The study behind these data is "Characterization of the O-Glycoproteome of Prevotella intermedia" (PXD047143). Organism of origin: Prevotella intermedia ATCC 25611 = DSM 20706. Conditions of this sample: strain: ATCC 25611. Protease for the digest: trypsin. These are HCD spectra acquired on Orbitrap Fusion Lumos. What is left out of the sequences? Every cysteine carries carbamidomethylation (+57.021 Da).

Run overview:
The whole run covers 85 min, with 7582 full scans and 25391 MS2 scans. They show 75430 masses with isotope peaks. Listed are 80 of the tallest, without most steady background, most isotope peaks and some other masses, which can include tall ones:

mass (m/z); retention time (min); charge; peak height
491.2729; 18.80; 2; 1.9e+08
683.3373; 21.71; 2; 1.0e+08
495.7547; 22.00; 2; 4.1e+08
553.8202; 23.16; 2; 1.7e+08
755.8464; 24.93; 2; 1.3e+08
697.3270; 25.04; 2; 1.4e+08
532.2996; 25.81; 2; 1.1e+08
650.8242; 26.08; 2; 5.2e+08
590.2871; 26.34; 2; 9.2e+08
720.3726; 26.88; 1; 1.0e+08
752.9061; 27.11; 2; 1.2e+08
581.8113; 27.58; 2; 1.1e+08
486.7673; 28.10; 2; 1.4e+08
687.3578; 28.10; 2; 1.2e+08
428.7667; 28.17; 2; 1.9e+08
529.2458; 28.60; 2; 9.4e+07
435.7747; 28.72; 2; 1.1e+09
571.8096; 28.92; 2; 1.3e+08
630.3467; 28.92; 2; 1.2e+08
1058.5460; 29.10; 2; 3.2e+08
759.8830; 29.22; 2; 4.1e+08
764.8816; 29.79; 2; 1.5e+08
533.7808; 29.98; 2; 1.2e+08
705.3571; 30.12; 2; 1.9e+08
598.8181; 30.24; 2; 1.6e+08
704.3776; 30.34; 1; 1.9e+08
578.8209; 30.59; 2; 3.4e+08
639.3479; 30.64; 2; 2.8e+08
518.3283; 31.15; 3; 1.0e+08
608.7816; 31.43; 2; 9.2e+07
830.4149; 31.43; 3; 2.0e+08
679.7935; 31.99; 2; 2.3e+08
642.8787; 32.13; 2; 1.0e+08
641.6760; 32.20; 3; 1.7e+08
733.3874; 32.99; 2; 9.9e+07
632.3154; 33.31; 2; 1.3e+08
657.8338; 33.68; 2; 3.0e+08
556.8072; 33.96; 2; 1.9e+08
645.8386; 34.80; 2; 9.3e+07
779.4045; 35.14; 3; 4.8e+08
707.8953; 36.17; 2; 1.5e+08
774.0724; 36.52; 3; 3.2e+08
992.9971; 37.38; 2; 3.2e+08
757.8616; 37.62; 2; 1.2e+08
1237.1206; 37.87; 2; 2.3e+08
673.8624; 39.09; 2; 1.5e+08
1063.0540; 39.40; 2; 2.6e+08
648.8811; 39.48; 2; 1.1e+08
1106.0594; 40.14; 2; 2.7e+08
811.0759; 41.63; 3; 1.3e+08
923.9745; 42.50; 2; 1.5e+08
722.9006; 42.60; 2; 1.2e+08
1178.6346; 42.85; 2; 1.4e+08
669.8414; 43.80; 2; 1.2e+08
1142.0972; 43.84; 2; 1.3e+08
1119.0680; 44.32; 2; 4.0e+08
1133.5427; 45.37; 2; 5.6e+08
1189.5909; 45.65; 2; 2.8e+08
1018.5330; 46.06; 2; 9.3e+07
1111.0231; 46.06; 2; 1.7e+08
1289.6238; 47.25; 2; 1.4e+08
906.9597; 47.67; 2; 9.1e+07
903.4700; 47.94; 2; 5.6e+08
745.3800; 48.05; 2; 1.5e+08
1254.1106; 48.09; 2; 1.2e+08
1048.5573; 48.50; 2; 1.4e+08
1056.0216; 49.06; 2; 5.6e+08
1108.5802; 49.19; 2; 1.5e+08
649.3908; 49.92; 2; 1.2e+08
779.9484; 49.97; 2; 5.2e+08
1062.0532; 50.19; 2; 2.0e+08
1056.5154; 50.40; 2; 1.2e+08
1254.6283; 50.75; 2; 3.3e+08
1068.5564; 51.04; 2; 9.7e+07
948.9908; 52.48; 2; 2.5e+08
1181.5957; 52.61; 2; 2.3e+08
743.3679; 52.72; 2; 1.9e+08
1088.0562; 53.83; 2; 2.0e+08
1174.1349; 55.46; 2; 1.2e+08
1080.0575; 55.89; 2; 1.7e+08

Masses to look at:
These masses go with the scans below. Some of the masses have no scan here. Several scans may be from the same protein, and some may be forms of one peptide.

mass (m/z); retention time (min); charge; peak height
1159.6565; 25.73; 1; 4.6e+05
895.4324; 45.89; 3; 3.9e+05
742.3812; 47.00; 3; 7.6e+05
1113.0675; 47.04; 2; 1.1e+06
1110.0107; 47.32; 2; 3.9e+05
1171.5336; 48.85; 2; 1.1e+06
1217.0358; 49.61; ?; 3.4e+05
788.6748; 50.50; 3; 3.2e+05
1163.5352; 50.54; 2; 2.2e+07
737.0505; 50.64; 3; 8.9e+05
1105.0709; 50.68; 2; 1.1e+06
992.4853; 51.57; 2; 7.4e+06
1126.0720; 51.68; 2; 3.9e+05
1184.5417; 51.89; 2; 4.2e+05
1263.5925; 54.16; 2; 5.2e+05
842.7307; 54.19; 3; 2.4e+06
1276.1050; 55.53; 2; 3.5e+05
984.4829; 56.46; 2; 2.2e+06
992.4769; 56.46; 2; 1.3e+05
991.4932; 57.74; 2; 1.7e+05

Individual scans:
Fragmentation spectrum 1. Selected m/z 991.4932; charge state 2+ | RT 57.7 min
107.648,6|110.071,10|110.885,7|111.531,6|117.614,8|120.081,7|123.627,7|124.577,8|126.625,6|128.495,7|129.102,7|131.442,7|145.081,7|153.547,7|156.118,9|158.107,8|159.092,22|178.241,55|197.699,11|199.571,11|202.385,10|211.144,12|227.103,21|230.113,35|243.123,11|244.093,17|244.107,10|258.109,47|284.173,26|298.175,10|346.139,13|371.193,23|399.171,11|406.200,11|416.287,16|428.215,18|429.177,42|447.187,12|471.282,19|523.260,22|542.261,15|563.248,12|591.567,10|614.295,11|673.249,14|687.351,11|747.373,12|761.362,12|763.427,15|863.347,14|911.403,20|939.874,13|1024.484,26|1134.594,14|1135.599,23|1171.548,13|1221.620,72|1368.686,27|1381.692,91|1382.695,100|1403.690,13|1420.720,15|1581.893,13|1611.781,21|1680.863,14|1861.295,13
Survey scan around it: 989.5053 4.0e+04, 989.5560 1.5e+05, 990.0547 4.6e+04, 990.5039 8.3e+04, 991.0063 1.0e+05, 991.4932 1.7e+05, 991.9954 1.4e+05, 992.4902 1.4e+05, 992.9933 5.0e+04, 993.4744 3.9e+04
Proposed peptide: NE[Methyl]LGWFPETMFAEGIVK
Conf.: 40%
Competing matches: none
Fragment assignments: Imm-F at 120.081 | y(1)-H2O at 129.102 | Imm-W at 159.092 | a(2) at 230.113 | b(2) at 258.109 | b(3) at 371.193 | y(4) at 416.287 | b(4) at 428.215 | b(5) at 614.295 | b(6) at 761.362 | y(11) at 1221.620 | y(12) at 1368.686 | y(14) at 1611.781

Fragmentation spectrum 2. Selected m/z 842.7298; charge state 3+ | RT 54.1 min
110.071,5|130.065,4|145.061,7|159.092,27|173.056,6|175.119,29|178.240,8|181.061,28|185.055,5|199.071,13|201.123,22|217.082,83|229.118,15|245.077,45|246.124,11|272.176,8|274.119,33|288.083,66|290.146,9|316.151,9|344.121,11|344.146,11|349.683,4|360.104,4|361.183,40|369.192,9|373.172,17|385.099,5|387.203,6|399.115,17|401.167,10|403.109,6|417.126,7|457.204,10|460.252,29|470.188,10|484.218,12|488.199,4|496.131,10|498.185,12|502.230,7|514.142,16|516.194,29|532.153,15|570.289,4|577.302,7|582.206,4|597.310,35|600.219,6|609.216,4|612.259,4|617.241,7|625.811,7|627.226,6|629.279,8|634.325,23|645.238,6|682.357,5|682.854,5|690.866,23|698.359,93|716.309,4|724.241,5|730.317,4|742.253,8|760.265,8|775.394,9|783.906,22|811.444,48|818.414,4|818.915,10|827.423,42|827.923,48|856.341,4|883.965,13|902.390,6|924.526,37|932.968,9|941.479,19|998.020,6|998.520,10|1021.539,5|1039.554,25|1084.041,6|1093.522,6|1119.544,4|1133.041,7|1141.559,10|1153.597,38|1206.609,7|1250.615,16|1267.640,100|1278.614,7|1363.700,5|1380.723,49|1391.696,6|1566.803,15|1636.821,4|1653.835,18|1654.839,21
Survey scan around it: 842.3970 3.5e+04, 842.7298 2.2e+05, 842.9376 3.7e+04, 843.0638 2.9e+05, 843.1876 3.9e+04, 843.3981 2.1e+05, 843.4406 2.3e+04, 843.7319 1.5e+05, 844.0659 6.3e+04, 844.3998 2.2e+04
Proposed peptide: DEN[Deamidated]GDIDISWINNDLITHVADR
Conf.: 99%
Competing matches: none
Fragment assignments: Imm-H at 110.071 | internal N[Deamidated]G-CO at 145.061 | Imm-W at 159.092 | internal N[Deamidated]G at 173.056 | y(1) at 175.119 | internal IS at 201.123 | a(2) at 217.082 | internal DI at 229.118 | b(2) at 245.077 | internal SW-CO at 246.124 | internal SW at 274.119 | internal N[Deamidated]GD at 288.083 | y(2) at 290.146 | internal DIS at 316.151 | internal NND at 344.121 | internal DID at 344.146 | y(6)²⁺ at 349.683 | b(3) at 360.104 | y(3) at 361.183 | internal ISW-H2O at 369.192 | internal ISW at 387.203 | b(4)-H2O at 399.115 | internal N[Deamidated]GDI at 401.167 | b(4) at 417.126 | internal INND at 457.204 | y(4) at 460.252 | internal DISW at 502.230 | b(5)-H2O at 514.142 | b(5) at 532.153 | y(10)²⁺ at 577.302 | y(5) at 597.310 | a(6) at 617.241 | y(11)-NH3²⁺ at 625.811 | b(6)-H2O at 627.226 | y(11)²⁺ at 634.325 | b(6) at 645.238 | y(12)-NH3²⁺ at 682.357 | y(12)-NH3²⁺ 13C at 682.854 | y(12)²⁺ at 690.866 | y(6) at 698.359 | b(7)-H2O at 742.253 | b(7) at 760.265 | y(13)-NH3²⁺ at 775.394 | y(13)²⁺ at 783.906 | y(7) at 811.444 | y(14)-H2O²⁺ at 818.414 | y(14)-NH3²⁺ at 818.915 | y(14)²⁺ at 827.423 | y(14)²⁺ 13C at 827.923 | y(15)²⁺ at 883.965 | y(8) at 924.526 | y(16)-NH3²⁺ at 932.968 | y(16)²⁺ at 941.479 | y(17)²⁺ at 998.020 | y(17)²⁺ 13C at 998.520 | y(9)-H2O at 1021.539 | y(9) at 1039.554 | y(19)²⁺ at 1084.041 | y(20)-NH3²⁺ at 1133.041 | y(20)²⁺ at 1141.559 | y(10) at 1153.597 | y(11)-NH3 at 1250.615 | y(11) at 1267.640 | y(12)-NH3 at 1363.700 | y(12) at 1380.723 | y(13) at 1566.803 | y(14)-NH3 at 1636.821 | y(14) at 1653.835 | y(14) 13C at 1654.839

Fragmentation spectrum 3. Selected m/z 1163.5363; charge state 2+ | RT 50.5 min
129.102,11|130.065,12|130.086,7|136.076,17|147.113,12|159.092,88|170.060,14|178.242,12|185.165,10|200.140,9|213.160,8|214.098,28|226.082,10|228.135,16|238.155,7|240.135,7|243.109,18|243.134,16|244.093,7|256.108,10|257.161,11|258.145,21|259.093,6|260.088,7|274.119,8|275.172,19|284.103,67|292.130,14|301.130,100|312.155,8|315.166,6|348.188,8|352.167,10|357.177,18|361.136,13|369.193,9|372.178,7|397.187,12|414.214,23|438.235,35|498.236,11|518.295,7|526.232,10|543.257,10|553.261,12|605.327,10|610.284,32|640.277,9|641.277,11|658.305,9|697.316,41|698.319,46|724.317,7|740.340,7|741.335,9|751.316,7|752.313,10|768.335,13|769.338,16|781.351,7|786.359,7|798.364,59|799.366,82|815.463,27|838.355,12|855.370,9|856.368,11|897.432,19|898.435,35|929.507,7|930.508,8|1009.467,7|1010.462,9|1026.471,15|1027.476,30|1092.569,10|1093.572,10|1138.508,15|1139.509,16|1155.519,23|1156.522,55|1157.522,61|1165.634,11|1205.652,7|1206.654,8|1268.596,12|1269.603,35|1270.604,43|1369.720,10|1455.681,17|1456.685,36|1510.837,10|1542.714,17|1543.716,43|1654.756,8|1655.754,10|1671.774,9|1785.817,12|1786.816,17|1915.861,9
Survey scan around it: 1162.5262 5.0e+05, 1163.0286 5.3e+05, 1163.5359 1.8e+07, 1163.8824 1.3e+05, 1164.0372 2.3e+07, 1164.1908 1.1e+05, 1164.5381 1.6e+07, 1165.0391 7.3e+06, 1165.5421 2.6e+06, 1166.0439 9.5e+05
Proposed peptide: WNLENQSWIEEVTSGDYQK
Conf.: 99%
Competing matches: none
Fragment assignments: y(1)-H2O at 129.102 | y(1)-NH3 at 130.086 | Imm-Y at 136.076 | y(1) at 147.113 | Imm-W at 159.092 | y(2)-H2O at 257.161 | y(2)-NH3 at 258.145 | internal SGD at 260.088 | y(2) at 275.172 | b(2)-NH3 at 284.103 | b(2) at 301.130 | internal NLE at 357.177 | internal TSGD at 361.136 | internal IEE at 372.178 | b(3)-NH3 at 397.187 | b(3) at 414.214 | y(3) at 438.235 | b(4)-NH3 at 526.232 | b(4) at 543.257 | y(4) at 553.261 | y(5) at 610.284 | b(5)-NH3 at 640.277 | y(6) at 697.316 | b(6)-NH3 at 768.335 | y(7) at 798.364 | b(7)-NH3 at 855.370 | y(8) at 897.432 | y(9) at 1026.471 | y(10) at 1155.519 | y(11) at 1268.596

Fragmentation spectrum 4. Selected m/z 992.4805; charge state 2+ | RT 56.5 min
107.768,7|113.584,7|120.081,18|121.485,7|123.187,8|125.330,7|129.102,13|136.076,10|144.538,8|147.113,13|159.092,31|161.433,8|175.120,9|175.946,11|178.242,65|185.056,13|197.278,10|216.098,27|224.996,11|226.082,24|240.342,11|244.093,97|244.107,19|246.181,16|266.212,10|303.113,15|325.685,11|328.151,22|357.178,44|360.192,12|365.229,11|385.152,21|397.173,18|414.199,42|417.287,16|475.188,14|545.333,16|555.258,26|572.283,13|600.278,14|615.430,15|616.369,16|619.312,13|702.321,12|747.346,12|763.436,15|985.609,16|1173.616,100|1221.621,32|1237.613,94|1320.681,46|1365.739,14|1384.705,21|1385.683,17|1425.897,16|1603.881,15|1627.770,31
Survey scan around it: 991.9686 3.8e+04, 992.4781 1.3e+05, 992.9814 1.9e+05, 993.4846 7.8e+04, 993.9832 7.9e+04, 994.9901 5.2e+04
Proposed peptide: NELGWFPETM[Oxidation]FAEGIVK
Conf.: 99%
Competing matches: none
Fragment assignments: Imm-F at 120.081 | y(1)-H2O at 129.102 | y(1) at 147.113 | Imm-W at 159.092 | a(2) at 216.098 | b(2)-H2O at 226.082 | b(2) at 244.093 | internal GW at 244.107 | y(2) at 246.181 | internal PET at 328.151 | b(3) at 357.178 | b(4)-NH3 at 397.173 | b(4) at 414.199 | internal PETM[Oxidation] at 475.188 | y(5) at 545.333 | a(5) at 572.283 | b(5) at 600.278 | y(6) at 616.369 | y(11)²⁺ at 619.312 | b(6) at 747.346 | y(7) at 763.436 | y(11)-CH4SO at 1173.616 | y(11) at 1237.613 | y(12)-CH4SO at 1320.681 | y(14) at 1627.770

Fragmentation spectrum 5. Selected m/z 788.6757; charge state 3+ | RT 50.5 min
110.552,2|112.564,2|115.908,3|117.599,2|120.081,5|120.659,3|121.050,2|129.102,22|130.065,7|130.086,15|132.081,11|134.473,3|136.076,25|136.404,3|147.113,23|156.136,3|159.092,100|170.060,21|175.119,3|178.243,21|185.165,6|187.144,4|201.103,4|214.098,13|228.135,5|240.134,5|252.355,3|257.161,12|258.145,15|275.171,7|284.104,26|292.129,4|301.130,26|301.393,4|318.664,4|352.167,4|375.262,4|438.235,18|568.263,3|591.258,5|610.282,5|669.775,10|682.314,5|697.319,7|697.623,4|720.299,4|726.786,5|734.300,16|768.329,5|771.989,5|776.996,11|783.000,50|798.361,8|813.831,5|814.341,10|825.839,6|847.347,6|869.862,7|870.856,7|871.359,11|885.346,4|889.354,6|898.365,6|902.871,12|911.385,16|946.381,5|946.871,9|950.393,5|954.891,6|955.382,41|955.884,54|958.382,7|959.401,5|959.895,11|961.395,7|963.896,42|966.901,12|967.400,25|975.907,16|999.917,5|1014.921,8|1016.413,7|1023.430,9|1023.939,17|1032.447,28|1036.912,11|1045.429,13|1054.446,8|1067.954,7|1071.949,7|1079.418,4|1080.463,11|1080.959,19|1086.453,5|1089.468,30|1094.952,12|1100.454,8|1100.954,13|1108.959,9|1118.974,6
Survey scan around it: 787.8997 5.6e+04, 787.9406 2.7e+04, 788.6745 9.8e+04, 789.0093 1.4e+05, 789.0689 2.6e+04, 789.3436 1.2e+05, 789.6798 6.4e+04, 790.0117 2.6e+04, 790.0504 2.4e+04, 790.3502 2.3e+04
Against scan 3, the neutral mass is about 37.95 Da heavier. The peaks in common include that scan's b(2), y(1), y(2), y(3), y(5), y(6) and y(7).
Proposed peptide: WNLENQSWIEEVTSGDYQK and a calcium ion in place of two protons (+37.947 Da), position not fixed by the fragments
Conf.: 90%
Competing matches: none
Fragment assignments: y(1)-H2O at 129.102 | y(1)-NH3 at 130.086 | Imm-Y at 136.076 | y(1) at 147.113 | Imm-W at 159.092 | internal NL at 228.135 | y(2)-H2O at 257.161 | y(2)-NH3 at 258.145 | y(2) at 275.171 | b(2)-NH3 at 284.104 | internal YQ at 292.129 | b(2) at 301.130 | y(3) at 438.235 | y(5) at 610.282 | y(6) at 697.319 | b(6)-NH3 at 768.329 | p-NH3³⁺ at 783.000 | y(7) at 798.361 | y(15)-NH3²⁺ at 902.871 | y(15)²⁺ at 911.385 | y(16)-H2O²⁺ at 966.901 | y(16)-NH3²⁺ at 967.400 | y(16)²⁺ at 975.907 | y(17)-NH3²⁺ at 1023.939 | y(17)²⁺ at 1032.447 | y(18)-H2O²⁺ at 1080.463 | y(18)-NH3²⁺ at 1080.959 | y(18)²⁺ at 1089.468

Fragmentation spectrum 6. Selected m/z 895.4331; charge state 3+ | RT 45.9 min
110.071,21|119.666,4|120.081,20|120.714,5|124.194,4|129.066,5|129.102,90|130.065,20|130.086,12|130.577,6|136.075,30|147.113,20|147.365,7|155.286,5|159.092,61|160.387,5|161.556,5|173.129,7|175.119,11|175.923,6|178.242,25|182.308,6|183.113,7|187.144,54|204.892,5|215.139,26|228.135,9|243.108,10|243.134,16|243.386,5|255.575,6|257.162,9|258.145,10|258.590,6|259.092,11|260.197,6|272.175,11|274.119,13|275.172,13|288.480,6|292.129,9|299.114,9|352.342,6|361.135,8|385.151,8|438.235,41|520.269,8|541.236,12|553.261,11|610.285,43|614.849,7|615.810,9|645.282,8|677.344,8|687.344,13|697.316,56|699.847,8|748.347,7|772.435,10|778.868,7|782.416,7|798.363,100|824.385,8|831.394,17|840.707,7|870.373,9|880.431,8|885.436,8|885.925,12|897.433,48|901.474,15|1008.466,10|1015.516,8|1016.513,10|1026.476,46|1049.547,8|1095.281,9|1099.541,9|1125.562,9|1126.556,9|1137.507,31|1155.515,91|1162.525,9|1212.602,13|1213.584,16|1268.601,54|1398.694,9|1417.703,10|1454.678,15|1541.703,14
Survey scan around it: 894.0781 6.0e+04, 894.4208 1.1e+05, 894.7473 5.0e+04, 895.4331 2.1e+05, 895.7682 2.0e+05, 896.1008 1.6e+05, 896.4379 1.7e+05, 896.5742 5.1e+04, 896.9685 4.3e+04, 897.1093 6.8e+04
Against scan 3, the neutral mass is about 358.22 Da heavier. Shared peaks include scan 3's y(4), y(5), y(6), y(7), y(8), y(9), y(10) and y(11). Shifted by that mass: that scan's b(3) to 772.435 (b(6) here), b(4) to 901.474 (b(7) here).
Proposed peptide: TIKW[Oxidation]NLENQSWIEEVTSGDYQK
Conf.: 65%
Competing matches: none
Fragment assignments: y(1)-H2O at 129.102 | y(1)-NH3 at 130.086 | Imm-Y at 136.075 | y(1) at 147.113 | Imm-W at 159.092 | a(2) at 187.144 | b(2) at 215.139 | internal NL at 228.135 | internal NQ at 243.108 | internal LE at 243.134 | y(2)-H2O at 257.162 | y(2)-NH3 at 258.145 | internal EE at 259.092 | internal SW at 274.119 | y(2) at 275.172 | internal YQ at 292.129 | internal TSGD at 361.135 | y(3) at 438.235 | y(4) at 553.261 | y(5) at 610.285 | b(10)²⁺ at 615.810 | y(6) at 697.316 | b(11)-H2O²⁺ at 699.847 | b(6) at 772.435 | y(7) at 798.363 | b(14)-H2O²⁺ at 885.436 | b(14)-NH3²⁺ at 885.925 | y(8) at 897.433 | b(7) at 901.474 | y(9)-H2O at 1008.466 | b(8) at 1015.516 | y(9) at 1026.476 | b(9)-H2O at 1125.562 | b(9)-NH3 at 1126.556 | y(10)-H2O at 1137.507 | y(10) at 1155.515 | y(19)-H2O²⁺ at 1162.525 | b(10)-H2O at 1212.602 | b(10)-NH3 at 1213.584 | y(11) at 1268.601 | y(12) at 1454.678 | y(13) at 1541.703

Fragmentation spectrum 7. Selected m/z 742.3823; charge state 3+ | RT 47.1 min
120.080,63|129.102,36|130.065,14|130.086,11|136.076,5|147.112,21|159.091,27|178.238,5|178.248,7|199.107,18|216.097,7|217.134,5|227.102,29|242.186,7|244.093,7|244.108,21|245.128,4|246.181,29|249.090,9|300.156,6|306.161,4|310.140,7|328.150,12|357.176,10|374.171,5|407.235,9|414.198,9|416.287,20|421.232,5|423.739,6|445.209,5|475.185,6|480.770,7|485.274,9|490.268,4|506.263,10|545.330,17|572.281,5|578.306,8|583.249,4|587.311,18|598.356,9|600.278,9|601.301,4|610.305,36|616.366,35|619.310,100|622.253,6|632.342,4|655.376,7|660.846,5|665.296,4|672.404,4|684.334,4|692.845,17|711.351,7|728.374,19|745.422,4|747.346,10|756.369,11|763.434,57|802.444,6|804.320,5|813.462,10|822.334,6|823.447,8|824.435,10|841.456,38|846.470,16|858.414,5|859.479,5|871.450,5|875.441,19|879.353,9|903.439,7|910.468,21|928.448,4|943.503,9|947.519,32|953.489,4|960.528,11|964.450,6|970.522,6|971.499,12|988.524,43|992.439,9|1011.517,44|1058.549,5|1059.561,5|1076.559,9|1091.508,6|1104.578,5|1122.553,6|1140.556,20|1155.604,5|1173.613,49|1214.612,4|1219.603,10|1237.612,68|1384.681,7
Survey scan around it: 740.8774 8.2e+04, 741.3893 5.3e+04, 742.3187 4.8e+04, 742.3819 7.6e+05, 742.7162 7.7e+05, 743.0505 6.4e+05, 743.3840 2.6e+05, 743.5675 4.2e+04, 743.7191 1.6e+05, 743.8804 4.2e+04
Relative to scan 4, this peptide measures about 241.18 Da heavier. Recurring here: that scan's y(1), y(2), y(5), y(6), y(7), y(11) and y(11)²⁺. Shifted by that mass: that scan's b(2) to 485.274 (b(4) here), b(3) to 598.356 (b(5) here), b(4) to 655.376 (b(6) here), b(5) to 841.456 (b(7) here), b(6) to 988.524 (b(8) here).
Proposed peptide: IKNELGWFPETM[Oxidation]FAEGIVK
Conf.: 99%
Competing matches: none
Fragment assignments: Imm-F at 120.080 | y(1)-H2O at 129.102 | y(1)-NH3 at 130.086 | y(1) at 147.112 | Imm-W at 159.091 | internal PE-CO at 199.107 | internal NE-CO at 216.097 | internal FP-CO at 217.134 | internal PE at 227.102 | b(2) at 242.186 | internal NE at 244.093 | internal GW at 244.108 | internal FP at 245.128 | y(2) at 246.181 | internal TM[Oxidation] at 249.090 | internal ELG at 300.156 | internal PET-H2O at 310.140 | internal PET at 328.150 | internal NEL at 357.176 | internal FPE at 374.171 | internal NELG at 414.198 | y(4) at 416.287 | b(7)²⁺ at 421.232 | internal PETM[Oxidation] at 475.185 | b(4) at 485.274 | y(9)²⁺ at 506.263 | y(5) at 545.330 | y(11)-CH4SO²⁺ at 587.311 | b(5) at 598.356 | y(11)-H2O²⁺ at 610.305 | y(6) at 616.366 | y(11)²⁺ at 619.310 | internal PETM[Oxidation]F at 622.253 | b(6) at 655.376 | y(12)-CH4SO²⁺ at 660.846 | y(12)-NH3²⁺ at 684.334 | y(12)²⁺ at 692.845 | y(7)-H2O at 745.422 | y(7) at 763.434 | a(7) at 813.462 | b(7)-H2O at 823.447 | b(7)-NH3 at 824.435 | b(7) at 841.456 | y(8)-CH4SO at 846.470 | y(8) at 910.468 | y(9)-CH4SO at 947.519 | a(8) at 960.528 | b(8)-H2O at 970.522 | b(8)-NH3 at 971.499 | b(8) at 988.524 | y(9) at 1011.517 | y(10)-CH4SO at 1076.559 | y(10)-H2O at 1122.553 | y(10) at 1140.556 | y(11)-CH4SO at 1173.613 | b(10) at 1214.612 | y(11)-H2O at 1219.603 | y(11) at 1237.612 | y(12) at 1384.681

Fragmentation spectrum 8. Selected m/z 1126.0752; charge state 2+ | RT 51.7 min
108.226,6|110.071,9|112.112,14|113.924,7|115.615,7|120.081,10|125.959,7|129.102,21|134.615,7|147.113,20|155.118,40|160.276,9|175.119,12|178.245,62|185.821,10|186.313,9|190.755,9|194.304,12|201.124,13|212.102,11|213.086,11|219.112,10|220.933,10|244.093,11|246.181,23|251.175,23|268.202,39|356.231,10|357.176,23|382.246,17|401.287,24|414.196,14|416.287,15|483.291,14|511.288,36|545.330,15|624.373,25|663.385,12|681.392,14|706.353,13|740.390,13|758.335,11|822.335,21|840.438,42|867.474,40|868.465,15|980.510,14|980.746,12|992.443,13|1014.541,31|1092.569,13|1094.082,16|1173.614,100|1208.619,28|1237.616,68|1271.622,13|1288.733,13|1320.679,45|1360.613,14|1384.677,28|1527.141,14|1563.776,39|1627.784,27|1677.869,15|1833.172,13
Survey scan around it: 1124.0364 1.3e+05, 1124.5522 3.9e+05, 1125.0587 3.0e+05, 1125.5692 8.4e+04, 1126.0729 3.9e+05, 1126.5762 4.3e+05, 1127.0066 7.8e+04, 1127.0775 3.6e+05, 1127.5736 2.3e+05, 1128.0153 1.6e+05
Against scan 7, the neutral mass is about 26.01 Da heavier. The peaks in common include scan 7's y(1), y(2), y(4), y(5), y(11) and y(12). Moved by the same mass: that scan's b(2) to 268.202, b(4) to 511.288, b(5) to 624.373, b(6) to 681.392, b(7) to 867.474.
Proposed peptide: [Delta:H(2)C(2)]-IKNELGWFPETM[Oxidation]FAEGIVK
Conf.: 85%
Competing matches: none
Fragment assignments: a(1) at 112.112 | Imm-F at 120.081 | y(1)-H2O at 129.102 | y(1) at 147.113 | y(2) at 246.181 | b(2)-NH3 at 251.175 | b(2) at 268.202 | internal NEL at 357.176 | b(3) at 382.246 | internal NELG at 414.196 | y(4) at 416.287 | a(4) at 483.291 | b(4) at 511.288 | y(5) at 545.330 | b(5) at 624.373 | b(6)-H2O at 663.385 | b(6) at 681.392 | b(7) at 867.474 | b(8) at 1014.541 | p-CH4SO²⁺ at 1094.082 | y(11)-CH4SO at 1173.614 | y(11) at 1237.616 | y(12)-CH4SO at 1320.679 | y(12) at 1384.677 | y(14)-CH4SO at 1563.776 | y(14) at 1627.784

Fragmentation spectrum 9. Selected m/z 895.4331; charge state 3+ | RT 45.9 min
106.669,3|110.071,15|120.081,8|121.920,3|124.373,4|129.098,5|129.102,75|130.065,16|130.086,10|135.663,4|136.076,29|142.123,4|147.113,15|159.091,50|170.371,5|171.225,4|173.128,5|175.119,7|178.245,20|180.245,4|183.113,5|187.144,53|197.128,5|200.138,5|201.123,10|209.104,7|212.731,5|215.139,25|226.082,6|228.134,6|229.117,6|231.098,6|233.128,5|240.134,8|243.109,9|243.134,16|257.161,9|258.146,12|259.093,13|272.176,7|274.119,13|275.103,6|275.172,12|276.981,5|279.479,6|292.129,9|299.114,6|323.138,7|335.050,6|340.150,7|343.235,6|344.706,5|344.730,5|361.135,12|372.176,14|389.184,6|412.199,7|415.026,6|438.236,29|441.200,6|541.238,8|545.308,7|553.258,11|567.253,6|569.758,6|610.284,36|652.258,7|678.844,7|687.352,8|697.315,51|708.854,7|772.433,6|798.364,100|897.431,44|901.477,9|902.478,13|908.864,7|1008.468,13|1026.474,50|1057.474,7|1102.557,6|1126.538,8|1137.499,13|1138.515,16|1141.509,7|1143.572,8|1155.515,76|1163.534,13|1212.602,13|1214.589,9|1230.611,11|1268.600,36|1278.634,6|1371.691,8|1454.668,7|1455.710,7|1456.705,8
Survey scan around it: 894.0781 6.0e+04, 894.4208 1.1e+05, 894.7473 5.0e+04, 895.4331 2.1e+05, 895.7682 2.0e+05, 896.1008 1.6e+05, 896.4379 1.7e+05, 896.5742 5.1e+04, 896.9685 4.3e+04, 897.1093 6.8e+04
Against scan 3, the neutral mass is about 358.22 Da heavier. Shared peaks include scan 3's y(4), y(5), y(6), y(7), y(8), y(9), y(10) and y(11). Moved by the same mass: scan 3's b(3) to 772.433 (b(6) here), b(4) to 901.477 (b(7) here).
Proposed peptide: TIKW[Oxidation]NLENQSWIEEVTSGDYQK
Conf.: 70%
Competing matches: none
Fragment assignments: y(1)-H2O at 129.102 | y(1)-NH3 at 130.086 | Imm-Y at 136.076 | y(1) at 147.113 | Imm-W at 159.091 | internal VT-CO at 173.128 | internal VT-H2O at 183.113 | a(2) at 187.144 | b(2)-H2O at 197.128 | internal NL-CO at 200.138 | internal VT at 201.123 | b(2) at 215.139 | internal NL at 228.134 | internal EV at 229.117 | internal EE-CO at 231.098 | internal NQ at 243.109 | internal LE at 243.134 | y(2)-H2O at 257.161 | y(2)-NH3 at 258.146 | internal EE at 259.093 | internal SW at 274.119 | y(2) at 275.172 | internal YQ at 292.129 | b(3) at 343.235 | internal TSGD at 361.135 | internal IEE at 372.176 | y(3) at 438.236 | b(4) at 545.308 | y(4) at 553.258 | y(5) at 610.284 | y(6) at 697.315 | b(11)²⁺ at 708.854 | b(6) at 772.433 | y(7) at 798.364 | y(8) at 897.431 | b(7) at 901.477 | y(9)-H2O at 1008.468 | y(9) at 1026.474 | y(10)-H2O at 1137.499 | b(9) at 1143.572 | y(10) at 1155.515 | b(10)-H2O at 1212.602 | b(10) at 1230.611 | y(11) at 1268.600 | y(12) at 1454.668

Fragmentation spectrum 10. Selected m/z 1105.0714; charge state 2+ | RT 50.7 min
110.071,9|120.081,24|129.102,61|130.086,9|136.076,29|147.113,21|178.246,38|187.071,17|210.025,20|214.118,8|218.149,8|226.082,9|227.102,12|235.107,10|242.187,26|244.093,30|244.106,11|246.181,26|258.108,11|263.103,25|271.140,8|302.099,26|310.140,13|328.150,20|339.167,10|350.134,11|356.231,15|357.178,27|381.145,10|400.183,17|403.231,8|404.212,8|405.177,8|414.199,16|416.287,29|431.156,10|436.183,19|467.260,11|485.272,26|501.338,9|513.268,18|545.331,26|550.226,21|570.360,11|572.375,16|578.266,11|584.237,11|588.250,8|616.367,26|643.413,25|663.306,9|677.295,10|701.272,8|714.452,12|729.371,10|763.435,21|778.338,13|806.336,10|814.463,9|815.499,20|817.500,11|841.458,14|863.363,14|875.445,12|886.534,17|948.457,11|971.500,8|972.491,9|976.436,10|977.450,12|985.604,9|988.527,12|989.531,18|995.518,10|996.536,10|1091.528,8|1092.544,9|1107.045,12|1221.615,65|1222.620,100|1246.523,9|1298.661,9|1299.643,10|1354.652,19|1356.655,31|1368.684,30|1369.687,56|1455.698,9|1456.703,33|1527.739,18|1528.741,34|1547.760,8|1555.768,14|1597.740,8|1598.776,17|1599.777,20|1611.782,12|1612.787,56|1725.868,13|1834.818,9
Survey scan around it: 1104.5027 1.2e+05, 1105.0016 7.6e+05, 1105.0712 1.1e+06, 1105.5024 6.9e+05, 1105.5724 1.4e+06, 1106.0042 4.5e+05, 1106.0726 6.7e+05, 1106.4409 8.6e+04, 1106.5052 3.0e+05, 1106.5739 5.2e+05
Compared with scan 7, this peptide measures about 16.00 Da lighter. The peaks in common include that scan's b(7), b(8), y(1), y(2), y(4), y(5), y(6) and y(7). Shifted by that mass: scan 7's y(9) to 995.518, y(11) to 1221.615, y(12) to 1368.684.
Proposed peptide: IKNELGWFPETMFAEGIVK
Conf.: 99%
Competing matches: none
Fragment assignments: Imm-F at 120.081 | y(1)-H2O at 129.102 | y(1)-NH3 at 130.086 | y(1) at 147.113 | b(2) at 242.187 | y(2) at 246.181 | internal AEG at 258.108 | internal PET-H2O at 310.140 | internal PET at 328.150 | internal NEL-H2O at 339.167 | b(3) at 356.231 | internal NEL at 357.178 | internal FAEG at 405.177 | internal NELG at 414.199 | y(4) at 416.287 | b(4)-H2O at 467.260 | b(4) at 485.272 | y(5) at 545.331 | y(6) at 616.367 | internal PETMFA at 677.295 | y(7) at 763.435 | b(7) at 841.458 | b(8)-NH3 at 971.500 | b(8) at 988.527 | y(9) at 995.518 | y(11) at 1221.615 | y(12) at 1368.684 | y(14) at 1611.782

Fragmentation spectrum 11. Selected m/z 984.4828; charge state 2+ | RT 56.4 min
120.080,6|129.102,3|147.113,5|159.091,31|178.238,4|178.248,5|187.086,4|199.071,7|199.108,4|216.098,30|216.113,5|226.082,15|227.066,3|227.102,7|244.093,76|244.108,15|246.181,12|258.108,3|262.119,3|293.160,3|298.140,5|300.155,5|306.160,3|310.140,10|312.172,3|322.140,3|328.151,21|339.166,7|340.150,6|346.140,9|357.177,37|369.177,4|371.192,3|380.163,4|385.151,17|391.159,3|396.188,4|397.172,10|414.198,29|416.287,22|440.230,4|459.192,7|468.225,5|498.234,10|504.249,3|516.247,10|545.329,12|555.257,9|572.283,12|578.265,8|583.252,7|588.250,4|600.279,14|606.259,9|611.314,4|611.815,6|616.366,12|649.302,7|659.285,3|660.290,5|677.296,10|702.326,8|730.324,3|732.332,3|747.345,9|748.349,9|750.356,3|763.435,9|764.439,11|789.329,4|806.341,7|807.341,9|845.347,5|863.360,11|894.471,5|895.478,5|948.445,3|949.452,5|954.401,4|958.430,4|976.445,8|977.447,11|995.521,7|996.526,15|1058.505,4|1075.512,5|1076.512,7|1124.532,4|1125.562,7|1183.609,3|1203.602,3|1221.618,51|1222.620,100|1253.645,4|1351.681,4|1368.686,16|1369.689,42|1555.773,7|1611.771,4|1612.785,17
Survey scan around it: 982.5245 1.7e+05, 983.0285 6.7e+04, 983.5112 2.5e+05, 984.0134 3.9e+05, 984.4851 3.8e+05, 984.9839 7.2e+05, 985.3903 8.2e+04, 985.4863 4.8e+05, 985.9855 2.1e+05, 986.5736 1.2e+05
Relative to scan 4, the neutral mass is about 16.00 Da lighter. The peaks in common include that scan's b(4), b(5), b(6), y(1), y(2), y(5), y(6) and y(7). Shifted by that mass, divided by the ion's charge: scan 4's y(11) to 1221.618, y(11)²⁺ to 611.314.
Proposed peptide: NELGWFPETMFAEGIVK
Conf.: 99%
Competing matches: none
Fragment assignments: Imm-F at 120.080 | y(1)-H2O at 129.102 | y(1) at 147.113 | Imm-W at 159.091 | internal PE-CO at 199.108 | a(2) at 216.098 | internal GW-CO at 216.113 | b(2)-H2O at 226.082 | b(2)-NH3 at 227.066 | internal PE at 227.102 | b(2) at 244.093 | internal GW at 244.108 | y(2) at 246.181 | internal AEG at 258.108 | internal ELG at 300.155 | internal PET-H2O at 310.140 | internal PET at 328.151 | b(3)-H2O at 339.166 | b(3)-NH3 at 340.150 | b(3) at 357.177 | internal AEGI at 371.192 | internal TMF at 380.163 | b(4)-H2O at 396.188 | b(4)-NH3 at 397.172 | b(4) at 414.198 | y(4) at 416.287 | internal PETM at 459.192 | y(5) at 545.329 | a(5) at 572.283 | b(5)-NH3 at 583.252 | b(5) at 600.279 | internal PETMF at 606.259 | y(11)²⁺ at 611.314 | y(6) at 616.366 | internal PETMFA at 677.296 | b(6)-NH3 at 730.324 | b(6) at 747.345 | y(7) at 763.435 | y(8) at 894.471 | y(8) 13C at 895.478 | y(9) at 995.521 | y(11)-H2O at 1203.602 | y(11) at 1221.618 | y(12) at 1368.686

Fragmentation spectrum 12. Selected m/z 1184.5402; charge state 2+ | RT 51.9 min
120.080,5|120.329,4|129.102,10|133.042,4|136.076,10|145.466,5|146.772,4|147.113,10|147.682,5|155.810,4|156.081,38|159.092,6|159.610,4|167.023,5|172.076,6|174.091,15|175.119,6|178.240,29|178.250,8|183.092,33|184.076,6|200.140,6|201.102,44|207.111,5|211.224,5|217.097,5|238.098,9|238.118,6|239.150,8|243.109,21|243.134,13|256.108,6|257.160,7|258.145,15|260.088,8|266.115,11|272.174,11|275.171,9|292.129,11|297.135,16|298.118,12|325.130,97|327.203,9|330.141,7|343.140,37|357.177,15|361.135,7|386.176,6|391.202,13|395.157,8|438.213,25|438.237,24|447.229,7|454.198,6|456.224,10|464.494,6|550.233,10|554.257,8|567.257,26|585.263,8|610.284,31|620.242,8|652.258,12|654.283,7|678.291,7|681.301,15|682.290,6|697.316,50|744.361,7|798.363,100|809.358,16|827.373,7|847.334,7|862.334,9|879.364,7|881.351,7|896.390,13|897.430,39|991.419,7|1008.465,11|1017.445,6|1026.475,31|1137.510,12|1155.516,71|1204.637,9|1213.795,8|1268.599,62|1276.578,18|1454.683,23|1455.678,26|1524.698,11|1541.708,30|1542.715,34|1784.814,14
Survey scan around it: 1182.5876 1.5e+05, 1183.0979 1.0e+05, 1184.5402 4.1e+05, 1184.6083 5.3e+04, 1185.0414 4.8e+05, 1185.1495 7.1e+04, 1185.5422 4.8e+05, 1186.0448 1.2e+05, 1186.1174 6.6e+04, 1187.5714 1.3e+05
Against scan 3, this peptide measures about 42.01 Da heavier. Shared peaks include scan 3's y(3), y(5), y(6), y(7), y(8), y(9), y(10) and y(11). Moved by the same mass: that scan's b(2) to 343.140, b(3) to 456.224, b(4) to 585.263.
Proposed peptide: [Acetyl]-WNLENQSWIEEVTSGDYQK
Conf.: 85%
Competing matches: none
Fragment assignments: y(1)-H2O at 129.102 | Imm-Y at 136.076 | y(1) at 147.113 | Imm-W at 159.092 | a(1) at 201.102 | internal NQ at 243.109 | internal LE at 243.134 | y(2)-H2O at 257.160 | y(2)-NH3 at 258.145 | internal SGD at 260.088 | y(2) at 275.171 | internal YQ at 292.129 | b(2)-H2O at 325.130 | internal NQS at 330.141 | b(2) at 343.140 | internal NLE at 357.177 | internal TSGD at 361.135 | b(3)-H2O at 438.213 | y(3) at 438.237 | b(3) at 456.224 | b(4)-H2O at 567.257 | b(4) at 585.263 | y(5) at 610.284 | b(5)-H2O at 681.301 | b(5)-NH3 at 682.290 | y(6) at 697.316 | y(7) at 798.363 | b(6)-H2O at 809.358 | b(6) at 827.373 | b(7)-H2O at 896.390 | y(8) at 897.430 | y(9)-H2O at 1008.465 | y(9) at 1026.475 | y(10)-H2O at 1137.510 | y(10) at 1155.516 | y(11) at 1268.599 | y(12) at 1454.683 | y(12) 13C at 1455.678 | y(13)-NH3 at 1524.698 | y(13) at 1541.708 | y(13) 13C at 1542.715

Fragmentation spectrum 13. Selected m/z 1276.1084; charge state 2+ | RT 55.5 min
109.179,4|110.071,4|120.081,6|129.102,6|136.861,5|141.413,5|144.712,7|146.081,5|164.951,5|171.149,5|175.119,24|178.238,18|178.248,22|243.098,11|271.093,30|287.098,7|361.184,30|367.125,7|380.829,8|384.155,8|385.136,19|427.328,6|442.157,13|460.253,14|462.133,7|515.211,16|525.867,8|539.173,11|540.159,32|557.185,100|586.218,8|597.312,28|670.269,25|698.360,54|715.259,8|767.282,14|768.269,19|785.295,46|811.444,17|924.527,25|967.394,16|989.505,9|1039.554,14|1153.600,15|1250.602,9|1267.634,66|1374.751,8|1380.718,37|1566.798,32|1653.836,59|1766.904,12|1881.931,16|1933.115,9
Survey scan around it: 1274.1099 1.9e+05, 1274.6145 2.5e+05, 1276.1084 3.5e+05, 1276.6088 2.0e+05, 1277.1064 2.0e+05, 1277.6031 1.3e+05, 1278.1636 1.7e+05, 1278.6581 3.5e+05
Relative to scan 2, this peptide measures about 25.03 Da heavier. Shared peaks include that scan's y(7), y(8), y(9), y(10), y(11), y(12), y(13) and y(14). Moved by the same mass: scan 2's b(3) to 385.136, b(4) to 442.157, b(5) to 557.185, b(6) to 670.269, b(7) to 785.295.
Proposed peptide: [Delta:H(2)C(2)]-DENGDIDISWINNDLITHVADR
Conf.: 85%
Competing matches: none
Fragment assignments: Imm-H at 110.071 | y(1) at 175.119 | a(2) at 243.098 | b(2) at 271.093 | internal NGD at 287.098 | y(3) at 361.184 | b(3)-H2O at 367.125 | b(3) at 385.136 | b(4) at 442.157 | y(4) at 460.253 | b(5)-H2O at 539.173 | b(5)-NH3 at 540.159 | b(5) at 557.185 | y(5) at 597.312 | b(6) at 670.269 | y(6) at 698.360 | b(7)-H2O at 767.282 | b(7)-NH3 at 768.269 | b(7) at 785.295 | y(7) at 811.444 | y(8) at 924.527 | b(9)-H2O at 967.394 | y(17)-NH3²⁺ at 989.505 | y(9) at 1039.554 | y(10) at 1153.600 | y(11) at 1267.634 | y(12) at 1380.718 | y(13) at 1566.798 | y(14) at 1653.836

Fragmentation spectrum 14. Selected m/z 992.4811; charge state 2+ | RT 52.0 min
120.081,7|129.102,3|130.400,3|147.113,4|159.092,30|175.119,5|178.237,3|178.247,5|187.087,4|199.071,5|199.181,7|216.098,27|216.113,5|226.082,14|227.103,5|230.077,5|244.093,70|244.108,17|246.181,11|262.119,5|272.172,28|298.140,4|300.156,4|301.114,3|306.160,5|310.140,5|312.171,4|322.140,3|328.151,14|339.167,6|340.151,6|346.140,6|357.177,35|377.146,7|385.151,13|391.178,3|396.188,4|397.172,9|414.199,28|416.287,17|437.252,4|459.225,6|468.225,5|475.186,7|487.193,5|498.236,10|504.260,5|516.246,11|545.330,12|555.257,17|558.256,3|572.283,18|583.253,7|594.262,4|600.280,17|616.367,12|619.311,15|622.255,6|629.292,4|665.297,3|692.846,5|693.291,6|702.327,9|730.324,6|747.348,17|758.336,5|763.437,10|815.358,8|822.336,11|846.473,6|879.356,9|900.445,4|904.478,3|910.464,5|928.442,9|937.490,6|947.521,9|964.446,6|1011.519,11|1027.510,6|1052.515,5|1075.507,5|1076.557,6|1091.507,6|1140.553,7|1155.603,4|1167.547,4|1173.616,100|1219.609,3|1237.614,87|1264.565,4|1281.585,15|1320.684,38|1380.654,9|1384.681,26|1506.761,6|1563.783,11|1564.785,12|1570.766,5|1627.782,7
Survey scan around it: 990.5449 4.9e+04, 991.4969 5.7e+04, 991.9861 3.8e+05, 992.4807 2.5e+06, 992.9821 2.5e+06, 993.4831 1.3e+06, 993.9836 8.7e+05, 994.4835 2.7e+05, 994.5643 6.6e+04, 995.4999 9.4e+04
Same precursor as scan 4, but 5 min earlier. Recurring here: that scan's y(1), y(2), y(5), y(6), y(7), y(11), y(11)²⁺ and y(14).
Proposed peptide: NELGWFPETM[Oxidation]FAEGIVK
Conf.: 99%
Competing matches: none
Fragment assignments: Imm-F at 120.081 | y(1)-H2O at 129.102 | y(1) at 147.113 | Imm-W at 159.092 | a(2) at 216.098 | internal GW-CO at 216.113 | b(2)-H2O at 226.082 | internal PE at 227.103 | b(2) at 244.093 | internal GW at 244.108 | y(2) at 246.181 | internal ELG at 300.156 | internal PET-H2O at 310.140 | internal PET at 328.151 | b(3)-H2O at 339.167 | b(3)-NH3 at 340.151 | b(3) at 357.177 | internal GWF at 391.178 | b(4)-H2O at 396.188 | b(4)-NH3 at 397.172 | b(4) at 414.199 | y(4) at 416.287 | internal PETM[Oxidation] at 475.186 | internal LGWF at 504.260 | y(5) at 545.330 | a(5) at 572.283 | b(5)-NH3 at 583.253 | b(5) at 600.280 | y(6) at 616.367 | y(11)²⁺ at 619.311 | internal PETM[Oxidation]F at 622.255 | y(12)²⁺ at 692.846 | internal PETM[Oxidation]FA at 693.291 | b(6)-NH3 at 730.324 | b(6) at 747.348 | y(7) at 763.437 | y(8)-CH4SO at 846.473 | y(8) at 910.464 | y(9)-CH4SO at 947.521 | y(9) at 1011.519 | y(10)-CH4SO at 1076.557 | y(10) at 1140.553 | y(11)-CH4SO at 1173.616 | y(11)-H2O at 1219.609 | y(11) at 1237.614 | y(12)-CH4SO at 1320.684 | y(12) at 1384.681 | y(13)-CH4SO at 1506.761 | y(14)-CH4SO at 1563.783 | y(14)-CH4SO 13C at 1564.785 | y(13) at 1570.766 | y(14) at 1627.782
Probable second peptide in the scan: LIDNFVNDDLSNWYVR (2+, m/z 991.98): y(1) at 175.119 | y(3) at 437.252 | y(7) at 937.490 | y(8) at 1052.515 | y(9) at 1167.547 | y(10) at 1281.585 | y(11) at 1380.654

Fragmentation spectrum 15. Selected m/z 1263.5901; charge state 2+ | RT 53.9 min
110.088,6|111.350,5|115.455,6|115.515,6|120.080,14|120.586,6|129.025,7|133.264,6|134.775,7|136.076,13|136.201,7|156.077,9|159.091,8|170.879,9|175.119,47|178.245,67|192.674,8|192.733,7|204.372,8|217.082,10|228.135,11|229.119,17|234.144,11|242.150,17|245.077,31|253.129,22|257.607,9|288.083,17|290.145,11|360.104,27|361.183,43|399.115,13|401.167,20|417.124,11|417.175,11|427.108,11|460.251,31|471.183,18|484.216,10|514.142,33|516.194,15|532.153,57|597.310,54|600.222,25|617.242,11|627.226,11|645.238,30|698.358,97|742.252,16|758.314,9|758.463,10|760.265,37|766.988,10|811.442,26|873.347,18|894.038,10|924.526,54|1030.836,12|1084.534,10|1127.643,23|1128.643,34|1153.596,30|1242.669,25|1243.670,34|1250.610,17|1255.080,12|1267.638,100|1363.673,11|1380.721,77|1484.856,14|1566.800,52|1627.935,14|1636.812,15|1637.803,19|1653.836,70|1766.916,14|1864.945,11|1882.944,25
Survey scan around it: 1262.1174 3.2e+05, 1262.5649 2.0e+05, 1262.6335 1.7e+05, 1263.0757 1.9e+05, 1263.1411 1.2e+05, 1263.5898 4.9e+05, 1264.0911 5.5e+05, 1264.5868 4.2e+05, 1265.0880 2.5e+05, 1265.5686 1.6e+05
The same neutral mass as scan 2, in a different charge state and at about the same time. Shared peaks include that scan's y(6), y(7), y(8), y(10), y(11), y(12), y(13) and y(14).
Proposed peptide: DEN[Deamidated]GDIDISWINNDLITHVADR
Conf.: 98%
Competing matches: none
Fragment assignments: Imm-W at 159.091 | y(1) at 175.119 | a(2) at 217.082 | internal IN at 228.135 | internal DI at 229.119 | b(2) at 245.077 | internal N[Deamidated]GD at 288.083 | y(2) at 290.145 | b(3) at 360.104 | y(3) at 361.183 | b(4)-H2O at 399.115 | internal N[Deamidated]GDI at 401.167 | b(4) at 417.124 | y(4) at 460.251 | b(5)-H2O at 514.142 | b(5) at 532.153 | y(5) at 597.310 | a(6) at 617.242 | b(6)-H2O at 627.226 | b(6) at 645.238 | y(6) at 698.358 | b(7)-H2O at 742.252 | b(7) at 760.265 | y(7) at 811.442 | b(8) at 873.347 | y(8) at 924.526 | y(10) at 1153.596 | y(11)-NH3 at 1250.610 | p-NH3²⁺ at 1255.080 | y(11) at 1267.638 | y(12) at 1380.721 | y(13) at 1566.800 | y(14)-NH3 at 1636.812 | y(14)-NH3 13C at 1637.803 | y(14) at 1653.836 | y(15) at 1766.916

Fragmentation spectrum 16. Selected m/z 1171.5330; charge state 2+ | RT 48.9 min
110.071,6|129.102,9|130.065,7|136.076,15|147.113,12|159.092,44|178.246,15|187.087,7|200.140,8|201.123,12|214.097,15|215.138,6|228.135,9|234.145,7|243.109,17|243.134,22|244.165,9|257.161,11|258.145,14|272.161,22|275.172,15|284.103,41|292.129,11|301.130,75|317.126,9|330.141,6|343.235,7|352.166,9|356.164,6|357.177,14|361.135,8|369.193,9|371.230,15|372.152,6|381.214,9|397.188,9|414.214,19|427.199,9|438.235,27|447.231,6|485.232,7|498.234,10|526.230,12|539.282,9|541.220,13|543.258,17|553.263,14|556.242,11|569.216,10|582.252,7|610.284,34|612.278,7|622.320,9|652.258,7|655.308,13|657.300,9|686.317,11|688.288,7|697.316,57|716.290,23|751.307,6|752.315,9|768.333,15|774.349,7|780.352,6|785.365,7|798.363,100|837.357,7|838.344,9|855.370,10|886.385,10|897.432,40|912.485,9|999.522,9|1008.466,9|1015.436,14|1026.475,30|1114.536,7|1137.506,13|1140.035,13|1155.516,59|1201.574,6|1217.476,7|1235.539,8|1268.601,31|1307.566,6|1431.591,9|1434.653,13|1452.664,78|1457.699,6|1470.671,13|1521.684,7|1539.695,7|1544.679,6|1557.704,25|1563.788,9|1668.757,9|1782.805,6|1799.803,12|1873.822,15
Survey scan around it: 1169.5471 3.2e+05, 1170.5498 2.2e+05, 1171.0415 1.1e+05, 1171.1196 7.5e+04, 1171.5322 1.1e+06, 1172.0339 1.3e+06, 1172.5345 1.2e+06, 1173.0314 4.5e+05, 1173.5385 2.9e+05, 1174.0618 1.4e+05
Compared with scan 3, the neutral mass is about 15.99 Da heavier. The peaks in common include scan 3's y(4), y(5), y(6), y(7), y(8), y(9), y(10) and y(11).
Proposed peptide: WNLENQSW[Oxidation]IEEVTSGDYQK
Conf.: 90%
Competing matches: none
Fragment assignments: y(1)-H2O at 129.102 | Imm-Y at 136.076 | y(1) at 147.113 | Imm-W at 159.092 | internal NL-CO at 200.140 | internal VT at 201.123 | internal LE-CO at 215.138 | internal NL at 228.135 | internal NQ at 243.109 | internal LE at 243.134 | y(2)-H2O at 257.161 | y(2)-NH3 at 258.145 | y(2) at 275.172 | b(2)-NH3 at 284.103 | internal YQ at 292.129 | b(2) at 301.130 | internal NQS at 330.141 | internal NLE at 357.177 | internal TSGD at 361.135 | internal ENQ at 372.152 | b(3)-NH3 at 397.188 | b(3) at 414.214 | y(3) at 438.235 | internal LENQ at 485.232 | b(4)-NH3 at 526.230 | b(4) at 543.258 | y(4) at 553.263 | y(5) at 610.284 | b(5) at 657.300 | y(6) at 697.316 | b(6)-NH3 at 768.333 | y(7)-H2O at 780.352 | b(6) at 785.365 | y(7) at 798.363 | b(7)-NH3 at 855.370 | y(8) at 897.432 | y(9)-H2O at 1008.466 | y(9) at 1026.475 | y(10)-H2O at 1137.506 | y(10) at 1155.516 | y(11) at 1268.601 | y(12)-H2O at 1452.664 | y(12) at 1470.671 | y(13)-H2O at 1539.695 | y(13) at 1557.704 | y(15) at 1799.803

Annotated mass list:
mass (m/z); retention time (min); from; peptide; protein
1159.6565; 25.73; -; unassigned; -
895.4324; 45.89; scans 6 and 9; TIKW[Oxidation]NLENQSWIEEVTSGDYQK (uncertain); rfbB, if the peptide is right
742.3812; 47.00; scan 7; IKNELGWFPETM[Oxidation]FAEGIVK; rfbB
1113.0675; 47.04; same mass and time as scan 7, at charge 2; IKNELGWFPETM[Oxidation]FAEGIVK; rfbB
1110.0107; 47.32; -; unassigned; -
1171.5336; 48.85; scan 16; WNLENQSW[Oxidation]IEEVTSGDYQK; rfbB
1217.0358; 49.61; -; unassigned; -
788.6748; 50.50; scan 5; WNLENQSWIEEVTSGDYQK with a calcium ion in place of two protons (+37.947 Da); the site is not settled; rfbB
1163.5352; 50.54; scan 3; WNLENQSWIEEVTSGDYQK; rfbB
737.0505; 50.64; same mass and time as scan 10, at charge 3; IKNELGWFPETMFAEGIVK; rfbB
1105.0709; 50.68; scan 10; IKNELGWFPETMFAEGIVK; rfbB
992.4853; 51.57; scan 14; NELGWFPETM[Oxidation]FAEGIVK; rfbB
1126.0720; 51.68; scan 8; [Delta:H(2)C(2)]-IKNELGWFPETM[Oxidation]FAEGIVK; rfbB
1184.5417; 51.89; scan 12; [Acetyl]-WNLENQSWIEEVTSGDYQK; rfbB
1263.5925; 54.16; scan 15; DEN[Deamidated]GDIDISWINNDLITHVADR; rfbB
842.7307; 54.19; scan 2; DEN[Deamidated]GDIDISWINNDLITHVADR; rfbB
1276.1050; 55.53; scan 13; [Delta:H(2)C(2)]-DENGDIDISWINNDLITHVADR; rfbB
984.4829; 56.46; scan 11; NELGWFPETMFAEGIVK; rfbB
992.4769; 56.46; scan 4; NELGWFPETM[Oxidation]FAEGIVK; rfbB
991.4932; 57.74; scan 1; NE[Methyl]LGWFPETMFAEGIVK (only a guess); rfbB, if the peptide is right

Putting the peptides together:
- Scans 2, 3, 4, 5, 7, 8, 10, 11, 12, 13, 14, 15 and 16: 4 peptides of dTDP-glucose 4,6-dehydratase (rfbB, A0A2G8IC57). These scans cover residues 298-319, 333-351 and 355-373 of its 382 residues. Scans 1, 6 and 9 may belong here too.